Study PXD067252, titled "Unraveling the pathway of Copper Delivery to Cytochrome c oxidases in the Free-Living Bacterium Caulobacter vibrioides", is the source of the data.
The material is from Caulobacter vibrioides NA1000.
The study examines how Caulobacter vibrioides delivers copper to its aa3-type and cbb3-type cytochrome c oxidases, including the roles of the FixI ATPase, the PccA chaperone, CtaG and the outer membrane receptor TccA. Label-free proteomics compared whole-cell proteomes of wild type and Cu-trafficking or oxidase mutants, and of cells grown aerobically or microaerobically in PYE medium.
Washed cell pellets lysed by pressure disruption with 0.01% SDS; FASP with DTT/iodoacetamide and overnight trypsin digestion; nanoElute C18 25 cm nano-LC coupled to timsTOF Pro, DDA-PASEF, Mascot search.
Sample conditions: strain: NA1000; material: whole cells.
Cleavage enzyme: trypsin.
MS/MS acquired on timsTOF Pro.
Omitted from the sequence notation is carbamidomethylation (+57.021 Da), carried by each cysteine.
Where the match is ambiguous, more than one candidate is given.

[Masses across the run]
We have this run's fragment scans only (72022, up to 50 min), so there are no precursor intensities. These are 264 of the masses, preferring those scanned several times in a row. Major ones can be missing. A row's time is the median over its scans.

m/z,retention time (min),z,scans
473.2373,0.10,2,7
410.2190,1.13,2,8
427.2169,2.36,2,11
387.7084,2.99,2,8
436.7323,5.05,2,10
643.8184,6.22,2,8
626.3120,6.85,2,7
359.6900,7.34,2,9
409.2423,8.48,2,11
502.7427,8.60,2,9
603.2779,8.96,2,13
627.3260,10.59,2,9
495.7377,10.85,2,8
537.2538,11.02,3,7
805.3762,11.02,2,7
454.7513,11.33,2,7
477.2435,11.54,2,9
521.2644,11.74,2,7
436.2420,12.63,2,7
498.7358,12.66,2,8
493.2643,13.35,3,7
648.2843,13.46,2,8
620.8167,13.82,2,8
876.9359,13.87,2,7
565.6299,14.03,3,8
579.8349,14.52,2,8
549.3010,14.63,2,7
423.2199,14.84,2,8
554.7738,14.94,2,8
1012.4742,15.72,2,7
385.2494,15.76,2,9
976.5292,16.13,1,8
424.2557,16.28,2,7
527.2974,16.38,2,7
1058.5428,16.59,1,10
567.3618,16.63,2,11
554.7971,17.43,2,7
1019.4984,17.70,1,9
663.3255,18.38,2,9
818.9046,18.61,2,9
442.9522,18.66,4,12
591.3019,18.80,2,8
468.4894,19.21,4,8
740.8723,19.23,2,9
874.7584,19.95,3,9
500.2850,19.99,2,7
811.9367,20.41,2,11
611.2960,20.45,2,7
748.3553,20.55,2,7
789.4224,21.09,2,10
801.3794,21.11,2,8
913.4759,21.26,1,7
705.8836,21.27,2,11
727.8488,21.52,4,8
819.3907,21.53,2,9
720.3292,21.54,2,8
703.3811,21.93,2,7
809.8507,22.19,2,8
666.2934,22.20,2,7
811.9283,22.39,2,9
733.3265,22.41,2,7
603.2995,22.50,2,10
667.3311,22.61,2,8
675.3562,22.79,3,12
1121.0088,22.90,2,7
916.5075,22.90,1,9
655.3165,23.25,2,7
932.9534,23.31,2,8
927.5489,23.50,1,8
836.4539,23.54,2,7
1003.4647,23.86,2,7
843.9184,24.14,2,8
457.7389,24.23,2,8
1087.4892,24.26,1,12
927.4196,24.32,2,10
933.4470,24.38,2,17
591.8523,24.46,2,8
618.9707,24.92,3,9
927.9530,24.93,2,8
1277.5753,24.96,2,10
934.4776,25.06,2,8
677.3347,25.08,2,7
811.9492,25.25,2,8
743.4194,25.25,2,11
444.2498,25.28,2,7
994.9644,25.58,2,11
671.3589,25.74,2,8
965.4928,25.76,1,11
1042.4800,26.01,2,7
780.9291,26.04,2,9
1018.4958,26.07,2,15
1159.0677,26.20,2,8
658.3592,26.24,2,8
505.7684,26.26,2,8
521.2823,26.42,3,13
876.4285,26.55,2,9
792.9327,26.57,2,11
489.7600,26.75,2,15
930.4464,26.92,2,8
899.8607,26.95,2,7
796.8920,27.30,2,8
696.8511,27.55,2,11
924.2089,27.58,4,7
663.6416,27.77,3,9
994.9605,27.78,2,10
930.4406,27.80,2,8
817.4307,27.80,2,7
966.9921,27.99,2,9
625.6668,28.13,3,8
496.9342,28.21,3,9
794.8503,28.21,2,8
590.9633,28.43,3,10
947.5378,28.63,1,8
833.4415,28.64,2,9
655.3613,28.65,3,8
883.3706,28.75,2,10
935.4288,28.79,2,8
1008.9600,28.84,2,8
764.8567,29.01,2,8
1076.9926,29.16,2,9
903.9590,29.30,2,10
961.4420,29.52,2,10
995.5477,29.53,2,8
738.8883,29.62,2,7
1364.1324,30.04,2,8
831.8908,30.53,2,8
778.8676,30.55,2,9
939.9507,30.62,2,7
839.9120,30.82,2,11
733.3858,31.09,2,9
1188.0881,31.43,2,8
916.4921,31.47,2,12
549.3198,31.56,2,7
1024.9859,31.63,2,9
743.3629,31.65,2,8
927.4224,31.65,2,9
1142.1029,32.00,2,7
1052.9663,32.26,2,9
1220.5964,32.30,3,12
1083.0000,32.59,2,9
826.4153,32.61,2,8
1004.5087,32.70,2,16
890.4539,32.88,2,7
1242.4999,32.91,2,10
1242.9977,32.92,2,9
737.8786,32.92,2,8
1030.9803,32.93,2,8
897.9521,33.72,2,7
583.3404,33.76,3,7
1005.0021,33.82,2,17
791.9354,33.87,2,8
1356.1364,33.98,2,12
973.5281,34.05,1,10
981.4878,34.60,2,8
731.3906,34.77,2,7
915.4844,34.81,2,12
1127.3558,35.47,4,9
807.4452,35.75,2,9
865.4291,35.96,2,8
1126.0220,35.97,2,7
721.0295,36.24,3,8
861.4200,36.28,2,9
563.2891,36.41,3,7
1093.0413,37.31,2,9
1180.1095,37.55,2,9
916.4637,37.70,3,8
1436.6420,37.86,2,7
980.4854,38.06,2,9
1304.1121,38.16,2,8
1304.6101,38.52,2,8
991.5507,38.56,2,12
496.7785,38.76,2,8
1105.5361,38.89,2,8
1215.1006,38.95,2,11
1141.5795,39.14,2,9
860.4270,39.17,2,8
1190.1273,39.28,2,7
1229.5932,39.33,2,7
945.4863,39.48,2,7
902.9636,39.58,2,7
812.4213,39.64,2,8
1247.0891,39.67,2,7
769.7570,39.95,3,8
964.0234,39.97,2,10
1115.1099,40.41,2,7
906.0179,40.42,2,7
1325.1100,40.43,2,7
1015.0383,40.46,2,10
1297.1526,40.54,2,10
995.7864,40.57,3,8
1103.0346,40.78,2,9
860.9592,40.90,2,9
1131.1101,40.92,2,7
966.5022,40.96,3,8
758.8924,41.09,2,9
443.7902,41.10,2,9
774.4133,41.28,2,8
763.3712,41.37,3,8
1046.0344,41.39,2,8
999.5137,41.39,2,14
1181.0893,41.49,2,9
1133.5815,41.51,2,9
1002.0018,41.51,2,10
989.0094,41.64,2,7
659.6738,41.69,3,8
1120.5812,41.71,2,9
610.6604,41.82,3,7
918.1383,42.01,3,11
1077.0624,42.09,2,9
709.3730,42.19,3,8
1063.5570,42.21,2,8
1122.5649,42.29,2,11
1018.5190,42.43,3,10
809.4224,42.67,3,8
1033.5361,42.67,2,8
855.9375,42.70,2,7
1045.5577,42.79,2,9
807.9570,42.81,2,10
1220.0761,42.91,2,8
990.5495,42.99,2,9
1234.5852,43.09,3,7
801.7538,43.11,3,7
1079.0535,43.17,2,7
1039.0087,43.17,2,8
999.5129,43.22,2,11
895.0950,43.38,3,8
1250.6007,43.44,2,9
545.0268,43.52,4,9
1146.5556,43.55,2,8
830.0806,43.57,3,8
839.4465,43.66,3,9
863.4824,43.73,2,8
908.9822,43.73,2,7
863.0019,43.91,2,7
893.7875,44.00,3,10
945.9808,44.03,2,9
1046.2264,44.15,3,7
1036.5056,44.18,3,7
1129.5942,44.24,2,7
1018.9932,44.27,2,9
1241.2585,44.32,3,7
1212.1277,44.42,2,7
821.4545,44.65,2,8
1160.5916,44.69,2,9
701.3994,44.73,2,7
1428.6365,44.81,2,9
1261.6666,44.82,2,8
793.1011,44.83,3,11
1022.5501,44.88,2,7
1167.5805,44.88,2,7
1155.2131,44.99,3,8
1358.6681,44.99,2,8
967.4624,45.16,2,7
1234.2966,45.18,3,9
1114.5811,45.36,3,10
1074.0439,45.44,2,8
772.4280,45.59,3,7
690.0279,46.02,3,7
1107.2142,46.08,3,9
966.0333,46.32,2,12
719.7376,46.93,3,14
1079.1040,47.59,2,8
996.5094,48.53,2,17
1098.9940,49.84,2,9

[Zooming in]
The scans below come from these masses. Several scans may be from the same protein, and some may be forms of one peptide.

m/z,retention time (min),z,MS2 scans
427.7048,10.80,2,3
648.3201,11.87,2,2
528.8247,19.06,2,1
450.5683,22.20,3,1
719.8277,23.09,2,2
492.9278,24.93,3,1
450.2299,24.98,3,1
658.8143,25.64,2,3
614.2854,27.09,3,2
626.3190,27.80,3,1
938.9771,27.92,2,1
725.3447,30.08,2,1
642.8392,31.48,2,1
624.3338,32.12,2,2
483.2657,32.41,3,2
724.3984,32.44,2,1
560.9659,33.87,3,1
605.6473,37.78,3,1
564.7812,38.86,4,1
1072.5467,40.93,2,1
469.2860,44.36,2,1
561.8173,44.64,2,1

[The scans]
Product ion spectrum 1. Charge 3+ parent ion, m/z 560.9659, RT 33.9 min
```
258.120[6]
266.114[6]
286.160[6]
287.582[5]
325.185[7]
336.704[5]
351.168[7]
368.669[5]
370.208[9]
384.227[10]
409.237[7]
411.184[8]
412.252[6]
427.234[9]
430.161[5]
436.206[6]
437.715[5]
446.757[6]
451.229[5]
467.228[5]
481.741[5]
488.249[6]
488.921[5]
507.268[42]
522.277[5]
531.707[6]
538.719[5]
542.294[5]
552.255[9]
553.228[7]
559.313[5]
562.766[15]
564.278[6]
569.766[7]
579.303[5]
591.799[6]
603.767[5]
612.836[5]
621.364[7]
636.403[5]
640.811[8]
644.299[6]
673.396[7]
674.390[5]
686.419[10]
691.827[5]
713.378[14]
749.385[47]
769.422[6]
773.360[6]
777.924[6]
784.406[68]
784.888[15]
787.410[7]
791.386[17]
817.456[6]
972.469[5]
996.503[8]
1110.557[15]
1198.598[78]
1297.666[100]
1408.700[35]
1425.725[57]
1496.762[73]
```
Fragment assignments: y4 (559.313) | y5++ +L (336.704) | y6 +D (787.410) | y8++ +PE (507.268) | y9++ +N (564.278) | y10 +A (1198.598) | y11 +V (1297.666) | y12 +Q (1425.725) | y12++ (713.378) | y13 +A (1496.762) | y14++ +A (784.406) | b4 (384.227) | y4-NH3 (542.294) | y6-H2O (769.422) | y8-NH3 (996.503) | y9-NH3 (1110.557) | y12-NH3 (1408.700) | AAQV internal (370.208)
Sequence: IAAQVANPEDLMRPR (99%)

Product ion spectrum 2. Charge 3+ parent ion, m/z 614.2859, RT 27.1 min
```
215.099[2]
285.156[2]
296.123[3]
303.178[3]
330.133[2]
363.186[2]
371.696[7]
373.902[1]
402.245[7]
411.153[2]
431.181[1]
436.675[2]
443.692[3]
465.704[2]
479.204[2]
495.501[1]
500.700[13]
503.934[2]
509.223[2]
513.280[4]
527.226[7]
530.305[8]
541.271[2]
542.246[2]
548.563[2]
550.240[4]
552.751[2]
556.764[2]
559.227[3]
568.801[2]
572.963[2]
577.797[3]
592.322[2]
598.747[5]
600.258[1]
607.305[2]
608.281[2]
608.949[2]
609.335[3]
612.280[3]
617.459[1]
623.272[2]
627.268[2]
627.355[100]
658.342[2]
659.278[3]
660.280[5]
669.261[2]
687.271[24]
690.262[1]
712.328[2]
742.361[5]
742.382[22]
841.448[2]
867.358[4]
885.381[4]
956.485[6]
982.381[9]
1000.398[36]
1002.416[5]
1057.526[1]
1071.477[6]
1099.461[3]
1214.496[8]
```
Fragment assignments: y2 +QR (303.178) | y3 +V (402.245) | y4 +Q (530.305) | y5 +P (627.355) | y6 +D (742.382) | y6++ (371.696) | y7 +V (841.448) | y8 +D (956.485) | y9 +T (1057.526) | y10++ +P (577.797) | b6 (687.271) | b8 +PT (885.381) | b9 +D (1000.398) | b9++ (500.700) | b10 +V (1099.461) | b10++ (550.240) | b11 +D (1214.496) | y4-NH3 (513.280) | y6-NH3++ (363.186) | b6-H2O (669.261) | b8-H2O (867.358) | b9-H2O (982.381) | b11-H2O++ (598.747) | a6 (659.278) | a10 (1071.477) | precursor-H2O+++ (608.281)
Sequence: TGDHFEPTDVDPQVQR (99%)

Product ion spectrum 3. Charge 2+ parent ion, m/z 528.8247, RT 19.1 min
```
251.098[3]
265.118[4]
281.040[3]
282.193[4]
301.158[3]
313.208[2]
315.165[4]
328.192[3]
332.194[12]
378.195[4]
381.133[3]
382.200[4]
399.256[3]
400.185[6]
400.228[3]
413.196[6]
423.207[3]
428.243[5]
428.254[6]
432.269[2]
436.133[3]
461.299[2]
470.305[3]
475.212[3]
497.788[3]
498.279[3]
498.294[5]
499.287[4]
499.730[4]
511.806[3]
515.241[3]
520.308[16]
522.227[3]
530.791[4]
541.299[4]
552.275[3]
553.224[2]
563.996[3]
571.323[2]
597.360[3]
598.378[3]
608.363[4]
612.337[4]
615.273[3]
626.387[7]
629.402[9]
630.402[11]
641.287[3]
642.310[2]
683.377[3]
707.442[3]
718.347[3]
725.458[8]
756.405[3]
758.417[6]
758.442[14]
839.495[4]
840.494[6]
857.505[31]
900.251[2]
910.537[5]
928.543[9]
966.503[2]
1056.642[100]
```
Fragment assignments: y3 +NAK (332.194) | y6 +VVV (629.402) | y7 +E (758.442) | y8 +V (857.505) | y9 +A (928.543) | b4 (428.254) | b6 +VV (626.387) | b7 +V (725.458) | b8 +N (839.495) | b9 +A (910.537) | y3-NH3 (315.165) | y8-NH3 (840.494) | b7-H2O (707.442) | precursor-NH3++ (520.308) | precursor (1056.642)
Sequence: KAVEVVVNAK (99%)

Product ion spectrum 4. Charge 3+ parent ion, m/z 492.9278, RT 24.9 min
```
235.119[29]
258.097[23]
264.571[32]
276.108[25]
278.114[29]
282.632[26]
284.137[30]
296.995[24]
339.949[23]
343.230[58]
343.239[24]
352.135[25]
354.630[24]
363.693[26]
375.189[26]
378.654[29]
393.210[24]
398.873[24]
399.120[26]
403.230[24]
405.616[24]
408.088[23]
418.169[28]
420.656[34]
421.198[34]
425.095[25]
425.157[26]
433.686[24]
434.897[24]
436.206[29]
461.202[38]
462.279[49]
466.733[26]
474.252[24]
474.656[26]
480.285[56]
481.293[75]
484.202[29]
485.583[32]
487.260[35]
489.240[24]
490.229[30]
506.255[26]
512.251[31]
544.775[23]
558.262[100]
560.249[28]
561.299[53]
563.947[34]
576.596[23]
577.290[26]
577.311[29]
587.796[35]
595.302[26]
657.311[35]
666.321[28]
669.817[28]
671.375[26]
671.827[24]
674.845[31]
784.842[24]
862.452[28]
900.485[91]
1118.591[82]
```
Fragment assignments: y3 +PVK (343.230) | y4 +H (480.285) | y7 +PWH (900.485) | y9 +FA (1118.591) | y11++ +TE (674.845) | b4 (506.255) | b5 +A (577.290) | y4-H2O (462.279) | y11-NH3++ (666.321) | b4-NH3 (489.240) | b6-NH3 (657.311) | b8-H2O++ (490.229) | precursor-NH3+++ (487.260) | WHH internal (461.202)
Sequence: KTEFAPWHHPVK (98%)

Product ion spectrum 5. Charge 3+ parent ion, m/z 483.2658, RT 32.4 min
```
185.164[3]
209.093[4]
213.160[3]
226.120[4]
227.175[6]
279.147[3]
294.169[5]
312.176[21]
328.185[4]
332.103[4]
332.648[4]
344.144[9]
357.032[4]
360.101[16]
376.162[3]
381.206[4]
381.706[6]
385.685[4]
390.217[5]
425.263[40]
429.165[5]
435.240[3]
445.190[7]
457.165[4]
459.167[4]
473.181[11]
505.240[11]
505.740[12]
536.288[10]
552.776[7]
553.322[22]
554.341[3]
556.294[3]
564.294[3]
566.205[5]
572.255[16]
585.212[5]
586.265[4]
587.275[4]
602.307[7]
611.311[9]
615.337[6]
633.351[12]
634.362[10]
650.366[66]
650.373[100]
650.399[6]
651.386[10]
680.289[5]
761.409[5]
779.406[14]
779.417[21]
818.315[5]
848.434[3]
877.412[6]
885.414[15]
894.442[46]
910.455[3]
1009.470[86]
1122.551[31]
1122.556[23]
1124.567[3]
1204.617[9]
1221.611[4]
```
Fragment assignments: y2 +HR (312.176) | y3 +I (425.263) | y4 +Q (553.322) | y5 +P (650.373) | y6 +E (779.417) | y6++ (390.217) | y7 +D (894.442) | y8 +D (1009.470) | y8++ (505.240) | y9 +I (1122.556) | y10 +V (1221.611) | y10++ (611.311) | b2 +IL (227.175) | y2-H2O (294.169) | y4-NH3 (536.288) | y5-NH3 (633.351) | y6-H2O (761.409) | y6-H2O++ (381.206) | y7-NH3 (877.412) | y9-H2O++ (552.776) | y10-H2O++ (602.307) | LV-CO internal (185.164) | LV internal (213.160) | PQ internal (226.120) | VID internal (328.185) | IDD internal (344.144) | DDE internal (360.101) | y8++ isotope (505.740)
Sequence: ILVIDDEPQIHR (99%)

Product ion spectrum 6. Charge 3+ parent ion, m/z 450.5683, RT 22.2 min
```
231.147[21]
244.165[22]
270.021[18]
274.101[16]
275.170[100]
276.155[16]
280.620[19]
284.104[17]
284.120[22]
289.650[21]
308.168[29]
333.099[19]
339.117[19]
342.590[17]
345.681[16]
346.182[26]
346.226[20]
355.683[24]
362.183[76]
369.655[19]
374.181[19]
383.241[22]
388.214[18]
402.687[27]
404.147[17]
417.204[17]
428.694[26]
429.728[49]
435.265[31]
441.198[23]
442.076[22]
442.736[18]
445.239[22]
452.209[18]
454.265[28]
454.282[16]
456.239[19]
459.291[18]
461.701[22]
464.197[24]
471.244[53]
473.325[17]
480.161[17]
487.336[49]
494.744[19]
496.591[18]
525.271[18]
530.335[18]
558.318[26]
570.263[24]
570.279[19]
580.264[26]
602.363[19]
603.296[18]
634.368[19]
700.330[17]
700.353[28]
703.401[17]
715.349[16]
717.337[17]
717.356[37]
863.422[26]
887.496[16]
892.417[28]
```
Fragment assignments: -
Sequence: none found

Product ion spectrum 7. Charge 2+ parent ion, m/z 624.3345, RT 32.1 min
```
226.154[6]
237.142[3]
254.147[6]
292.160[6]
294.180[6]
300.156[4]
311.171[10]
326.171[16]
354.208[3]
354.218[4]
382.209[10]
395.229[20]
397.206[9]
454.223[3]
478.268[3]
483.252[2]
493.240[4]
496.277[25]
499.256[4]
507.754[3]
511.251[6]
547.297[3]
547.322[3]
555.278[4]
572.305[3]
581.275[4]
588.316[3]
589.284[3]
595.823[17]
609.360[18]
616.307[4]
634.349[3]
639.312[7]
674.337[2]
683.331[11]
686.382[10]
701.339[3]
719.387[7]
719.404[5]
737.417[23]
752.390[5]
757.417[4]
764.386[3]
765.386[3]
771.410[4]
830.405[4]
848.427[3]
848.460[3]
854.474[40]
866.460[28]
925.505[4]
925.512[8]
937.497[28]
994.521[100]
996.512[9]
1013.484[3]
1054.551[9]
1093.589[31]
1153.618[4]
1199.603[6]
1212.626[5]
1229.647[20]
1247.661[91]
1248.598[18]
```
Fragment assignments: y2 +FK (294.180) | y3 +T (395.229) | y4 +T (496.277) | y5 +L (609.360) | y6 +Q (737.417) | y7 +E (866.460) | y8 +A (937.497) | y9 +G (994.521) | y10 +V (1093.589) | y10++ (547.297) | y11++ +P (595.823) | b3 +GPV (254.147) | b4 +G (311.171) | b5 +A (382.209) | b6 +E (511.251) | b7 +Q (639.312) | b8 +L (752.390) | y4-H2O (478.268) | y6-H2O (719.404) | y7-H2O (848.460) | b6-H2O (493.240) | a3 (226.154) | precursor (1247.661)
Sequence: GPVGAEQLTTFK (99%)

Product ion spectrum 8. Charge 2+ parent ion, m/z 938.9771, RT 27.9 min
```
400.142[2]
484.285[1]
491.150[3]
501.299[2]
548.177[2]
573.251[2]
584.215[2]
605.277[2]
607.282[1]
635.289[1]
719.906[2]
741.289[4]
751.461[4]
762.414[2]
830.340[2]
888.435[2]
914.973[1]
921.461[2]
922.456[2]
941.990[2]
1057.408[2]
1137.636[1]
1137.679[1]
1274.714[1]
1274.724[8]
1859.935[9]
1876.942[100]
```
Fragment assignments: y7 (751.461) | b5 (491.150) | b7 +IH (741.289) | y5-NH3 (484.285) | precursor (1876.942)
Sequence: GGSECIHSNLAIHAAIAR (40%); GGSECIHSNLALHAAIAR (20%)
The sequence fits with Ile and with Leu.

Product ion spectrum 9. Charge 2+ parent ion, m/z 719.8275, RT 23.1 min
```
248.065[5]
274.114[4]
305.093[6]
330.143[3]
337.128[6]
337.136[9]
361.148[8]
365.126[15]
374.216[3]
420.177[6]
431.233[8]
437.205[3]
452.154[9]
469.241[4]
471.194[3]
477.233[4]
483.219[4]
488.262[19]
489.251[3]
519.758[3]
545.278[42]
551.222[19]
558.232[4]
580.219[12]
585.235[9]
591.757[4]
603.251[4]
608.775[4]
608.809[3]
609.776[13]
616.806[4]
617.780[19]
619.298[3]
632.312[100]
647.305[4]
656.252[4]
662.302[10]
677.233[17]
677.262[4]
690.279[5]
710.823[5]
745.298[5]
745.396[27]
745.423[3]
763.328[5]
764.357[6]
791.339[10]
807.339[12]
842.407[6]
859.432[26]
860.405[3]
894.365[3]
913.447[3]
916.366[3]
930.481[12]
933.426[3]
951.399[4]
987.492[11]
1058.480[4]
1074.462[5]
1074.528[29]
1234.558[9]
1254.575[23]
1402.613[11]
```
Fragment assignments: y4 (374.216) | y5 +G (431.233) | y6 +G (488.262) | y7 +G (545.278) | y8 +S (632.312) | y9 +L (745.396) | y10 +N (859.432) | y11 +A (930.481) | y12 +G (987.492) | y13 +S (1074.528) | y14 +C (1234.558) | y14++ (617.780) | b3 +GFC (365.126) | b4 +S (452.154) | b6 +GA (580.219) | b8 +NL (807.339) | b9 +S (894.365) | b10 +G (951.399) | y10-NH3 (842.407) | y11-NH3 (913.447) | y14-H2O++ (608.775) | b7-NH3 (677.233) | a3 (337.136) | precursor-H2O++ (710.823) | CSG internal (305.093) | SGAN internal (330.143)
Sequence: GFCSGANLSGGGAAGR (99%)

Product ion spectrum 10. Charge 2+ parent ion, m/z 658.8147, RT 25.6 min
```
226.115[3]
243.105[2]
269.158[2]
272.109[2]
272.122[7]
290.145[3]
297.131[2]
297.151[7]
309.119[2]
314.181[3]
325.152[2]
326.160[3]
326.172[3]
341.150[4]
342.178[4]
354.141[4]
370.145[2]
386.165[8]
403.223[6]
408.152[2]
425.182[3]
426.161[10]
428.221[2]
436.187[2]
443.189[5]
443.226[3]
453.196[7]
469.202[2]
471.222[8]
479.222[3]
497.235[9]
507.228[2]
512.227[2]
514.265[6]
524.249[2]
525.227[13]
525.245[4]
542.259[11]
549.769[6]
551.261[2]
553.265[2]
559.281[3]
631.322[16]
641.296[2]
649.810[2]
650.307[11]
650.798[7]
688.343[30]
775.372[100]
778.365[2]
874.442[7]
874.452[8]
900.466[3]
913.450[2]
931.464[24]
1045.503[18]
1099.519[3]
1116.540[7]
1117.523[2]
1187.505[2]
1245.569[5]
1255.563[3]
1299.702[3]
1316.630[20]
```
Fragment assignments: y2 +DR (290.145) | y3 +L (403.223) | y5 +PM (631.322) | y6 +G (688.343) | y7 +S (775.372) | y8 +V (874.442) | y9 +G (931.464) | y10 +N (1045.503) | y11 +A (1116.540) | b3 +AEA (272.122) | b4 +N (386.165) | b5 +G (443.189) | b6 +V (542.259) | y9-H2O (913.450) | y11-NH3 (1099.519) | y11-H2O++ (549.769) | b5-NH3 (426.161) | b6-H2O (524.249) | b6-NH3 (525.227) | precursor-H2O++ (649.810) | precursor-NH3++ (650.307) | ANGV internal (342.178)
Sequence: AEANGVSGPMLDR (99%)

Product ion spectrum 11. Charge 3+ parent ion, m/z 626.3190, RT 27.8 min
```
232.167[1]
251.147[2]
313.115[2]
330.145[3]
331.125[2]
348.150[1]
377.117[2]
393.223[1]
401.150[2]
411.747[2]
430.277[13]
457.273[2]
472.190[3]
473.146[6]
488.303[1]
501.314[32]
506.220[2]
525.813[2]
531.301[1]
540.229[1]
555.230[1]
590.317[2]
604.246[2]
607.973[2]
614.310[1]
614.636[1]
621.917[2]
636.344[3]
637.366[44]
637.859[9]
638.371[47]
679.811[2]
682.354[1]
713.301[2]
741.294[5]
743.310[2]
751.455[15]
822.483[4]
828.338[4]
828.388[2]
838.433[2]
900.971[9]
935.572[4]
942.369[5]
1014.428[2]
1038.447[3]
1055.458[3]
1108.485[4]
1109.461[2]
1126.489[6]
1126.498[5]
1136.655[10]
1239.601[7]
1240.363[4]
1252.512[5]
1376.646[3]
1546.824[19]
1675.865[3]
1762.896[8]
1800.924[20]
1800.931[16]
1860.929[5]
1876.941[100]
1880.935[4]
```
Fragment assignments: y4 (430.277) | y5 +A (501.314) | y6 +H (638.371) | y7 +I (751.455) | y8 +A (822.483) | y8++ (411.747) | y9 +L (935.572) | y11 +SN (1136.655) | y12++ +H (637.366) | y14 +CI (1546.824) | y15 +E (1675.865) | y15++ (838.433) | y16 +S (1762.896) | b4 (331.125) | b6 +CI (604.246) | b7 +H (741.294) | b8 +S (828.338) | b9 +N (942.369) | b10 +L (1055.458) | b11 +A (1126.498) | b12 +I (1239.601) | b13 +H (1376.646) | b4-H2O (313.115) | b5-H2O (473.146) | b10-NH3 (1038.447) | b11-H2O (1108.485) | b11-NH3 (1109.461) | b11-NH3++ (555.230) | b13-H2O++ (679.811) | a7 (713.301) | precursor (1876.941) | AIHA internal (393.223)
Sequence: GGSECIHSNLAIHAAIAR (65%); GGSECIHSNLALHAAIAR (30%)
The sequence fits with Ile and with Leu.

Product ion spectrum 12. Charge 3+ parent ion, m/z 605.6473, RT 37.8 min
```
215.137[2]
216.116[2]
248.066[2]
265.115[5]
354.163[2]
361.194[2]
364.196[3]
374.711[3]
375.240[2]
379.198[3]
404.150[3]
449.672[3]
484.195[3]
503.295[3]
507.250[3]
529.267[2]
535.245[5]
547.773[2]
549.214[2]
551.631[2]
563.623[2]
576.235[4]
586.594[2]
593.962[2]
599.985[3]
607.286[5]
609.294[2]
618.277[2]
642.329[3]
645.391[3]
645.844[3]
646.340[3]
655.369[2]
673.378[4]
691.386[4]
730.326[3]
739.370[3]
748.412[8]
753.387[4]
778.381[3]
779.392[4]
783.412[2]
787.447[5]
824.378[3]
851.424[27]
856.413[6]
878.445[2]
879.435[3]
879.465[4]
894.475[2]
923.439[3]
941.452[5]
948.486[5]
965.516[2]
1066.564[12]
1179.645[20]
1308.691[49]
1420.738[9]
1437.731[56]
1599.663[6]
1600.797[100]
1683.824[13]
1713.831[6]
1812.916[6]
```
Fragment assignments: y7 (894.475) | y8 +A (965.516) | y9 +T (1066.564) | y10 +L (1179.645) | y11 +E (1308.691) | y12 +E (1437.731) | y13 +Y (1600.797) | y14++ +T (851.424) | b2 +LT (215.137) | y6-NH3 (778.381) | y8-NH3 (948.486) | y11-H2O++ (645.844) | y11-NH3++ (646.340) | y14-H2O (1683.824) | b5-H2O (618.277)
Sequence: LTYEELTAVYEATRR (99%)

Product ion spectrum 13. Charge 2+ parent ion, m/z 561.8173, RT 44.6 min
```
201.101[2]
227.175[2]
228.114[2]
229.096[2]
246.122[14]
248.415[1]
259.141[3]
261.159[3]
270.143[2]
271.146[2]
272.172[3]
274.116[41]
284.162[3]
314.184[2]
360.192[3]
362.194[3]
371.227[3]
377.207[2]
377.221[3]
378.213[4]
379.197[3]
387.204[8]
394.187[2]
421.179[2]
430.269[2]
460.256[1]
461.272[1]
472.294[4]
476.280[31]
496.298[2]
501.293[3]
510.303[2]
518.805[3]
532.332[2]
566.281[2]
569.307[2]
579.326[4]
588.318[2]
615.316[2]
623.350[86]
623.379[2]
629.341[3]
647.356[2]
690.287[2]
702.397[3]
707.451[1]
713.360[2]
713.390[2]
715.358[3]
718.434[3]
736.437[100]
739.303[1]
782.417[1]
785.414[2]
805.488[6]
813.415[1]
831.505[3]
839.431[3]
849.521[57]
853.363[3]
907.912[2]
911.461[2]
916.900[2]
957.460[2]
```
Fragment assignments: y3 +TTR (377.221) | y4 +V (476.280) | y5 +F (623.350) | y6 +L (736.437) | y7 +L (849.521) | b2 +SW (274.116) | b3 +L (387.204) | b5 +LF (647.356) | y2-NH3 (259.141) | y3-NH3 (360.192) | y6-H2O (718.434) | y7-H2O (831.505) | b5-H2O (629.341) | a2 (246.122) | LL internal (227.175) | LF internal (261.159)
Sequence: SWLLFVTTR (99%)

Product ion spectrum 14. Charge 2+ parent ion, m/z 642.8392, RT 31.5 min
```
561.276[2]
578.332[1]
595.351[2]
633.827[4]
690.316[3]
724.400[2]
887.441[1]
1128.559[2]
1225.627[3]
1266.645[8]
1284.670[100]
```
Fragment assignments: y4 (561.276) | y5 +E (690.316) | y9 (1128.559) | b5 (595.351) | b6 +E (724.400) | precursor-H2O++ (633.827)
Sequence: RPILDEWAER (90%)

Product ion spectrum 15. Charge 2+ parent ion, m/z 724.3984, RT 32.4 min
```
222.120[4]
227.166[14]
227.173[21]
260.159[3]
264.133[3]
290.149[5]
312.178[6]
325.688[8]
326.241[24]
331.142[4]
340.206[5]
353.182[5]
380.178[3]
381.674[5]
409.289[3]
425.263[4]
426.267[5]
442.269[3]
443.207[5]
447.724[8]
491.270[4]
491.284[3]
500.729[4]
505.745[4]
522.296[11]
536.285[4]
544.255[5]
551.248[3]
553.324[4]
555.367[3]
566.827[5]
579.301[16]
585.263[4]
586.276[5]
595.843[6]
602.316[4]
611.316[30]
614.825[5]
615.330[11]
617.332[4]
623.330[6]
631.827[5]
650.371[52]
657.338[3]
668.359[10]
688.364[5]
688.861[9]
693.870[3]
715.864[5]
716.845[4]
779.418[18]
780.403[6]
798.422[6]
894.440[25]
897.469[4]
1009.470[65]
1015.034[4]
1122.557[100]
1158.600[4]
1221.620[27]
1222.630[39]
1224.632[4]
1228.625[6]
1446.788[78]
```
Same neutral mass as scan 5, in a different charge state and at about the same time. Shared peaks include scan 5's y4, y5, y6, y7, y8, y9, y10 and y10++.
Fragment assignments: y2 +HR (312.178) | y3 +I (425.263) | y4 +Q (553.324) | y5 +P (650.371) | y6 +E (779.418) | y7 +D (894.440) | y7++ (447.724) | y8 +D (1009.470) | y9 +I (1122.557) | y10 +V (1221.620) | y10++ (611.316) | b2 +IL (227.173) | b3 +V (326.241) | b7 (798.422) | y4-NH3 (536.285) | y10-H2O++ (602.316) | b7-H2O (780.403) | y10 isotope (1222.630)
Sequence: ILVIDDEPQIHR (99%)

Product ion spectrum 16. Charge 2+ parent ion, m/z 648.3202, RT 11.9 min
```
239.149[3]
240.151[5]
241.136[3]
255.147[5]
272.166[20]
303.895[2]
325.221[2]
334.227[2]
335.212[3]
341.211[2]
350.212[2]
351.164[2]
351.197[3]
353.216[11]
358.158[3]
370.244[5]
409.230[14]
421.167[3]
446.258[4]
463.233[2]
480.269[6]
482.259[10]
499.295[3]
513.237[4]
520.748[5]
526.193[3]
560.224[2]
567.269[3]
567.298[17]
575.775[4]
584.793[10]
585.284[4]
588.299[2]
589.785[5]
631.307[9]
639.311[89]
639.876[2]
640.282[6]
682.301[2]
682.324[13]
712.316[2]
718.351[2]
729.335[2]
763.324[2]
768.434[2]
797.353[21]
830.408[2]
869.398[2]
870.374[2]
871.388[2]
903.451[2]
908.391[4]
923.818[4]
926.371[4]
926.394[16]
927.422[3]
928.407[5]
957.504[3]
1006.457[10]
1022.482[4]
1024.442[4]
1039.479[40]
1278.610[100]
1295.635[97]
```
Fragment assignments: y3 +HPR (409.230) | y4 +A (480.269) | y5 +S (567.298) | y6 +D (682.324) | y7 +D (797.353) | y8 +E (926.394) | y9 +L (1039.479) | b3 +QKL (370.244) | b6 +EDD (729.335) | y2-NH3 (255.147) | y8-H2O (908.391) | y10-NH3++ (575.775) | b2-H2O (239.149) | b3-NH3 (353.216) | b4-NH3 (482.259) | b6-NH3 (712.316) | b8-H2O (869.398) | b8-NH3 (870.374) | b9-H2O (1006.457) | precursor-H2O++ (639.311) | precursor (1295.635) | LED internal (358.158)
Sequence: QKLEDDSAHPR (99%)

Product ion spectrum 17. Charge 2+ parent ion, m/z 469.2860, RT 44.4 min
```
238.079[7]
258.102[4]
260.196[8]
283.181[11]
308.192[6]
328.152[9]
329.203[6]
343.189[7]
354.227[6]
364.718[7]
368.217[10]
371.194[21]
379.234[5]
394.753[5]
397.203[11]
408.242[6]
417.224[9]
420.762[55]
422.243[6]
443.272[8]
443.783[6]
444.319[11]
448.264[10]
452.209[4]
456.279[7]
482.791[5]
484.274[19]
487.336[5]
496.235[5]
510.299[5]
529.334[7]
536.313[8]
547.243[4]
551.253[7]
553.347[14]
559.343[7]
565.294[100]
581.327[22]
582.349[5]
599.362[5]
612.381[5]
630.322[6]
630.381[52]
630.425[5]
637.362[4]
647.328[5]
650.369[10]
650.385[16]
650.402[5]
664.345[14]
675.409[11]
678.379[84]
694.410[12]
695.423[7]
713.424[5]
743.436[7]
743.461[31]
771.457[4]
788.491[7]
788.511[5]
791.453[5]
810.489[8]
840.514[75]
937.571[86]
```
Fragment assignments: y2 +IK (260.196) | y4 +AL (444.319) | y5 +D (559.343) | y6 +A (630.381) | y7 +I (743.461) | y8 +P (840.514) | y8++ (420.762) | b3 +PPI (308.192) | b4 +A (379.234) | b6 +DA (565.294) | b7 +L (678.379) | b8 +I (791.453) | a7 (650.385) | precursor (937.571) | IADA internal (371.194) | PIAD internal (397.203) | PIADAL internal (581.327)
Sequence: PPIADALIK (90%)

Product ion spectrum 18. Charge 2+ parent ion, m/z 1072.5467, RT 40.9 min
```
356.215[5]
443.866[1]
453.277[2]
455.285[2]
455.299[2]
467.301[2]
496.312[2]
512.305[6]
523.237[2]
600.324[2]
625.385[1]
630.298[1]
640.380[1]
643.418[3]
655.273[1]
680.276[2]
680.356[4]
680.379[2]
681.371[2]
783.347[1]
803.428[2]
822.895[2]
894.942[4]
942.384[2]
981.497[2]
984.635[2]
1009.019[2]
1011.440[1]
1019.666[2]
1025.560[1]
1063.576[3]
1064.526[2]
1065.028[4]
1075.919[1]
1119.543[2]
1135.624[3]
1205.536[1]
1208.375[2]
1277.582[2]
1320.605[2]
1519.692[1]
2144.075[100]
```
Fragment assignments: y5 (680.379) | y10 (1205.536) | y13 +WGA (1519.692) | y16++ +VGI (894.942) | b3 +ELL (356.215) | b4 +V (455.285) | b5 +G (512.305) | b6 +I (625.385) | y11-NH3++ (630.298) | precursor (2144.075)
Sequence: ELLVGIWGASHADDTQYLR (90%)

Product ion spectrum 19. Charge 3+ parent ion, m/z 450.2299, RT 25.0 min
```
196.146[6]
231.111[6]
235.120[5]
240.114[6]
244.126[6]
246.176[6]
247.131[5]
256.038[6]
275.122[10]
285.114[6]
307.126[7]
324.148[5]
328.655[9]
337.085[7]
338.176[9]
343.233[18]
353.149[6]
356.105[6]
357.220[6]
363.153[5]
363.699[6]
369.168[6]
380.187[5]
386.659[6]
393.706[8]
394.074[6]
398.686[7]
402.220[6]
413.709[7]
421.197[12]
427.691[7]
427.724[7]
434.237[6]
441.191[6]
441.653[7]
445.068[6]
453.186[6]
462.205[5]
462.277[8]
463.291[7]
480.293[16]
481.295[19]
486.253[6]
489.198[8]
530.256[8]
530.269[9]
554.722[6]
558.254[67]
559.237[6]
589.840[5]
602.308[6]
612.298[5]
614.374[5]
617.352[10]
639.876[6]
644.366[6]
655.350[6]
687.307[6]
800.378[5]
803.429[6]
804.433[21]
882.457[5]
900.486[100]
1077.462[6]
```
Relative to scan 4, this peptide measures about 128.09 Da lighter. The peaks in common include scan 4's y3, y4 and y7.
Fragment assignments: y3 +PVK (343.233) | y4 +H (480.293) | y5 +H (617.352) | y6 +W (803.429) | y6++ (402.220) | y7 +P (900.486) | y6-NH3++ (393.706) | PWH internal (421.197) | PWHH internal (558.254)
Sequence: TEFAPWHHPVK (99%)

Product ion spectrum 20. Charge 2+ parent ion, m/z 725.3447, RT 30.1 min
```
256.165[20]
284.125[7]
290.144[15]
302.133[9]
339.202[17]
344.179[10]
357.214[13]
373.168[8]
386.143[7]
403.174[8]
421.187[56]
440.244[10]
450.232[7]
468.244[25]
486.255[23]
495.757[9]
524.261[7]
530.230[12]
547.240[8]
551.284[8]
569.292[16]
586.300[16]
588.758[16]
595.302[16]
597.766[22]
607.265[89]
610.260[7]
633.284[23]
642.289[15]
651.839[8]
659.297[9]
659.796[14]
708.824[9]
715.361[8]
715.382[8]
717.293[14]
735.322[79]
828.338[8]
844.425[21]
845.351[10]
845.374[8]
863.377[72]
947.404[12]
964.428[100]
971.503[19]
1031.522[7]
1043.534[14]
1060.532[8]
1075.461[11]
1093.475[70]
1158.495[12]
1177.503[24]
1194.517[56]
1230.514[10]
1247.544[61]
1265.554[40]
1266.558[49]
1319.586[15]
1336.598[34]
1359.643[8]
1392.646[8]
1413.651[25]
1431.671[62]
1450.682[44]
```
Fragment assignments: y2 +DR (290.144) | y3 +M (421.187) | y4 +W (607.265) | y5 +Q (735.322) | y6 +Q (863.377) | y7 +T (964.428) | y8 +E (1093.475) | y8++ (547.240) | y9 +T (1194.517) | y9++ (597.766) | y10 +A (1265.554) | y10++ (633.284) | y11 +A (1336.598) | b3 +LAA (256.165) | b4 +T (357.214) | b5 +E (486.255) | b7 +TQ (715.361) | y3-H2O (403.174) | y6-H2O (845.374) | y7-NH3 (947.404) | y8-H2O (1075.461) | y9-NH3 (1177.503) | y9-H2O++ (588.758) | y10-H2O (1247.544) | y11-H2O++ (659.796) | b4-H2O (339.202) | b5-H2O (468.244) | b6-H2O (569.292) | ATE-H2O internal (284.125) | ATE internal (302.133) | AATE internal (373.168) | y10 isotope (1266.558)
Sequence: LAATETQQWMDR (99%)

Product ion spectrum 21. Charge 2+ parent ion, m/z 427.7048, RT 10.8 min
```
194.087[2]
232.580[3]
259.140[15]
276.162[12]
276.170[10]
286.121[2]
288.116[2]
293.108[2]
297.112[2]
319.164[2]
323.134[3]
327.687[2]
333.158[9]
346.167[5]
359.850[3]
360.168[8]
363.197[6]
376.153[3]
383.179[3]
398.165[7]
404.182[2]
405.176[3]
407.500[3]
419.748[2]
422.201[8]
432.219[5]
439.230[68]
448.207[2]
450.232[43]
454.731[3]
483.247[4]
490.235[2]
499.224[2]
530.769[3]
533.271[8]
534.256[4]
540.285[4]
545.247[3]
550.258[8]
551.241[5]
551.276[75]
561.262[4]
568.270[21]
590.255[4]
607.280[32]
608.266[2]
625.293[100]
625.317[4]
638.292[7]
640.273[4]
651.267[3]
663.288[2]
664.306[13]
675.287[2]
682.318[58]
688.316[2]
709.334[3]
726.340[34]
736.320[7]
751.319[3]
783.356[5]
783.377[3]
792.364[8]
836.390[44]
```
Fragment assignments: y2 +TR (276.170) | y3 +S (363.197) | y4 +S (450.232) | y5 +T (551.276) | y6 +M (682.318) | y7 +T (783.356) | b4 (405.176) | y2-NH3 (259.140) | y3-NH3 (346.167) | y4-H2O (432.219) | y5-H2O (533.271) | y5-NH3 (534.256) | y6-H2O (664.306) | y7-H2O++ (383.179) | b3-H2O (286.121)
Sequence: ATMTSSTR (99%)
Apparently also in the isolation window: QTGEYTR (2+, m/z 427.70): y3 (439.230) | y4 (568.270) | y5 (625.293) | y6 (726.340)

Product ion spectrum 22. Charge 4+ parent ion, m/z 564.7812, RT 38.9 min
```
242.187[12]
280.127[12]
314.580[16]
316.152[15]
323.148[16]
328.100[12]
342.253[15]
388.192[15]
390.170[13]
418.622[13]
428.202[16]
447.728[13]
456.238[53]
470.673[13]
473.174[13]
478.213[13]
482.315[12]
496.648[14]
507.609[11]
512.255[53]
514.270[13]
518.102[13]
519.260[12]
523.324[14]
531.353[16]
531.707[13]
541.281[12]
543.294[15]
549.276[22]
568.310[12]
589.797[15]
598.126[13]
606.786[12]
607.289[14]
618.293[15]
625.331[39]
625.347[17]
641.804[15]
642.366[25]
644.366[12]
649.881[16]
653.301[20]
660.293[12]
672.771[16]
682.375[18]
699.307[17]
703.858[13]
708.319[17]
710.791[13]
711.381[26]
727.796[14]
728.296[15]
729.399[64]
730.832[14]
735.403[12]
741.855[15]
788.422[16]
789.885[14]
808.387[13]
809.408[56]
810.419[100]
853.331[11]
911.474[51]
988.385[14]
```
Fragment assignments: y4 (512.255) | y5 +L (625.347) | y7 +GQ (810.419) | y8 +T (911.474) | y8++ (456.238) | y9++ +W (549.276) | y10++ +D (606.786) | b2 +KL (242.187) | b5 +VWD (642.366) | b6 +S (729.399) | y6-H2O (735.403) | y8-NH3++ (447.728) | y11-NH3++ (641.804) | y12-NH3++ (699.307) | b5-NH3 (625.331) | b6-H2O (711.381) | DSL internal (316.152) | LVWD internal (514.270) | y10++ isotope (607.289)
Sequence: KLVWDSLDSDWTGQLHAER (99%)

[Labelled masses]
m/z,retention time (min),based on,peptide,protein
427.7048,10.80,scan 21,ATMTSSTR,Uncharacterized protein (A0A0H3CB42)
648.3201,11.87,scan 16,QKLEDDSAHPR,kdpE
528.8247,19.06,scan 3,KAVEVVVNAK,proA
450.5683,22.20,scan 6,unlabelled,-
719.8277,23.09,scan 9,GFCSGANLSGGGAAGR,Enoyl-CoA hydratase (A0A0H3C7R8)
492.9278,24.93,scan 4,KTEFAPWHHPVK,Uncharacterized protein (A0A0H3C8L3)
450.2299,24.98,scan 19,TEFAPWHHPVK,Uncharacterized protein (A0A0H3C8L3)
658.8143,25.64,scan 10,AEANGVSGPMLDR,proA
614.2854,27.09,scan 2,TGDHFEPTDVDPQVQR,Uncharacterized protein (A0A0H3CB42)
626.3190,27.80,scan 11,GGSECIHSNLAIHAAIAR (I or L uncertain),proA
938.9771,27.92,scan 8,GGSECIHSNLAIHAAIAR (only a guess),"proA, if the peptide is right"
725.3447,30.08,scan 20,LAATETQQWMDR,cpaD
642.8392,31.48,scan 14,RPILDEWAER,Acetylglutamate kinase (A0A0H3CCM0)
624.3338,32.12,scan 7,GPVGAEQLTTFK,proA
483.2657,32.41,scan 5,ILVIDDEPQIHR,kdpE
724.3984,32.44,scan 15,ILVIDDEPQIHR,kdpE
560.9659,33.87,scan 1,IAAQVANPEDLMRPR,cpaD
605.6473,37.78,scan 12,LTYEELTAVYEATRR,Uncharacterized protein (A0A0H3CB42)
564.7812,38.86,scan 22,KLVWDSLDSDWTGQLHAER,Enoyl-CoA hydratase (A0A0H3C7R8)
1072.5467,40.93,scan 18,ELLVGIWGASHADDTQYLR,kdpE
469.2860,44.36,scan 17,PPIADALIK,proA
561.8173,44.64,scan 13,SWLLFVTTR,Uncharacterized protein (A0A0H3C8L3)

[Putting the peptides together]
- Scans 1 and 20: 2 peptides of Pilus assembly protein CpaD (cpaD, A0A0H3CB87). These scans cover residues 34-45 and 171-185 of its 225 residues.
- Scans 2, 12 and 21: 3 peptides of Uncharacterized protein (CCNA_02105, A0A0H3CB42). These scans cover residues 2-9, 11-26 and 100-114 of its 128 residues.
- Scans 3, 7, 10, 11 and 17: 5 peptides of Gamma-glutamyl phosphate reductase (proA, Q9A2X6). These scans cover residues 52-64, 143-160, 237-246, 271-279 and 391-402 of its 413 residues. Scan 8 may belong here too.
- Scans 4, 13 and 19: 3 peptides of Uncharacterized protein (CCNA_01084, A0A0H3C8L3). These scans cover residues 37-48 and 211-219 of its 411 residues.
- Scans 5, 15, 16 and 18: 3 peptides of Two-component response regulator kdpE (kdpE, A0A0H3C8M3). These scans cover residues 8-19, 179-197 and 205-215 of its 232 residues.
- Scans 9 and 22: 2 peptides of Enoyl-CoA hydratase (CCNA_01927, A0A0H3C7R8). These scans cover residues 61-76 and 219-237 of its 267 residues.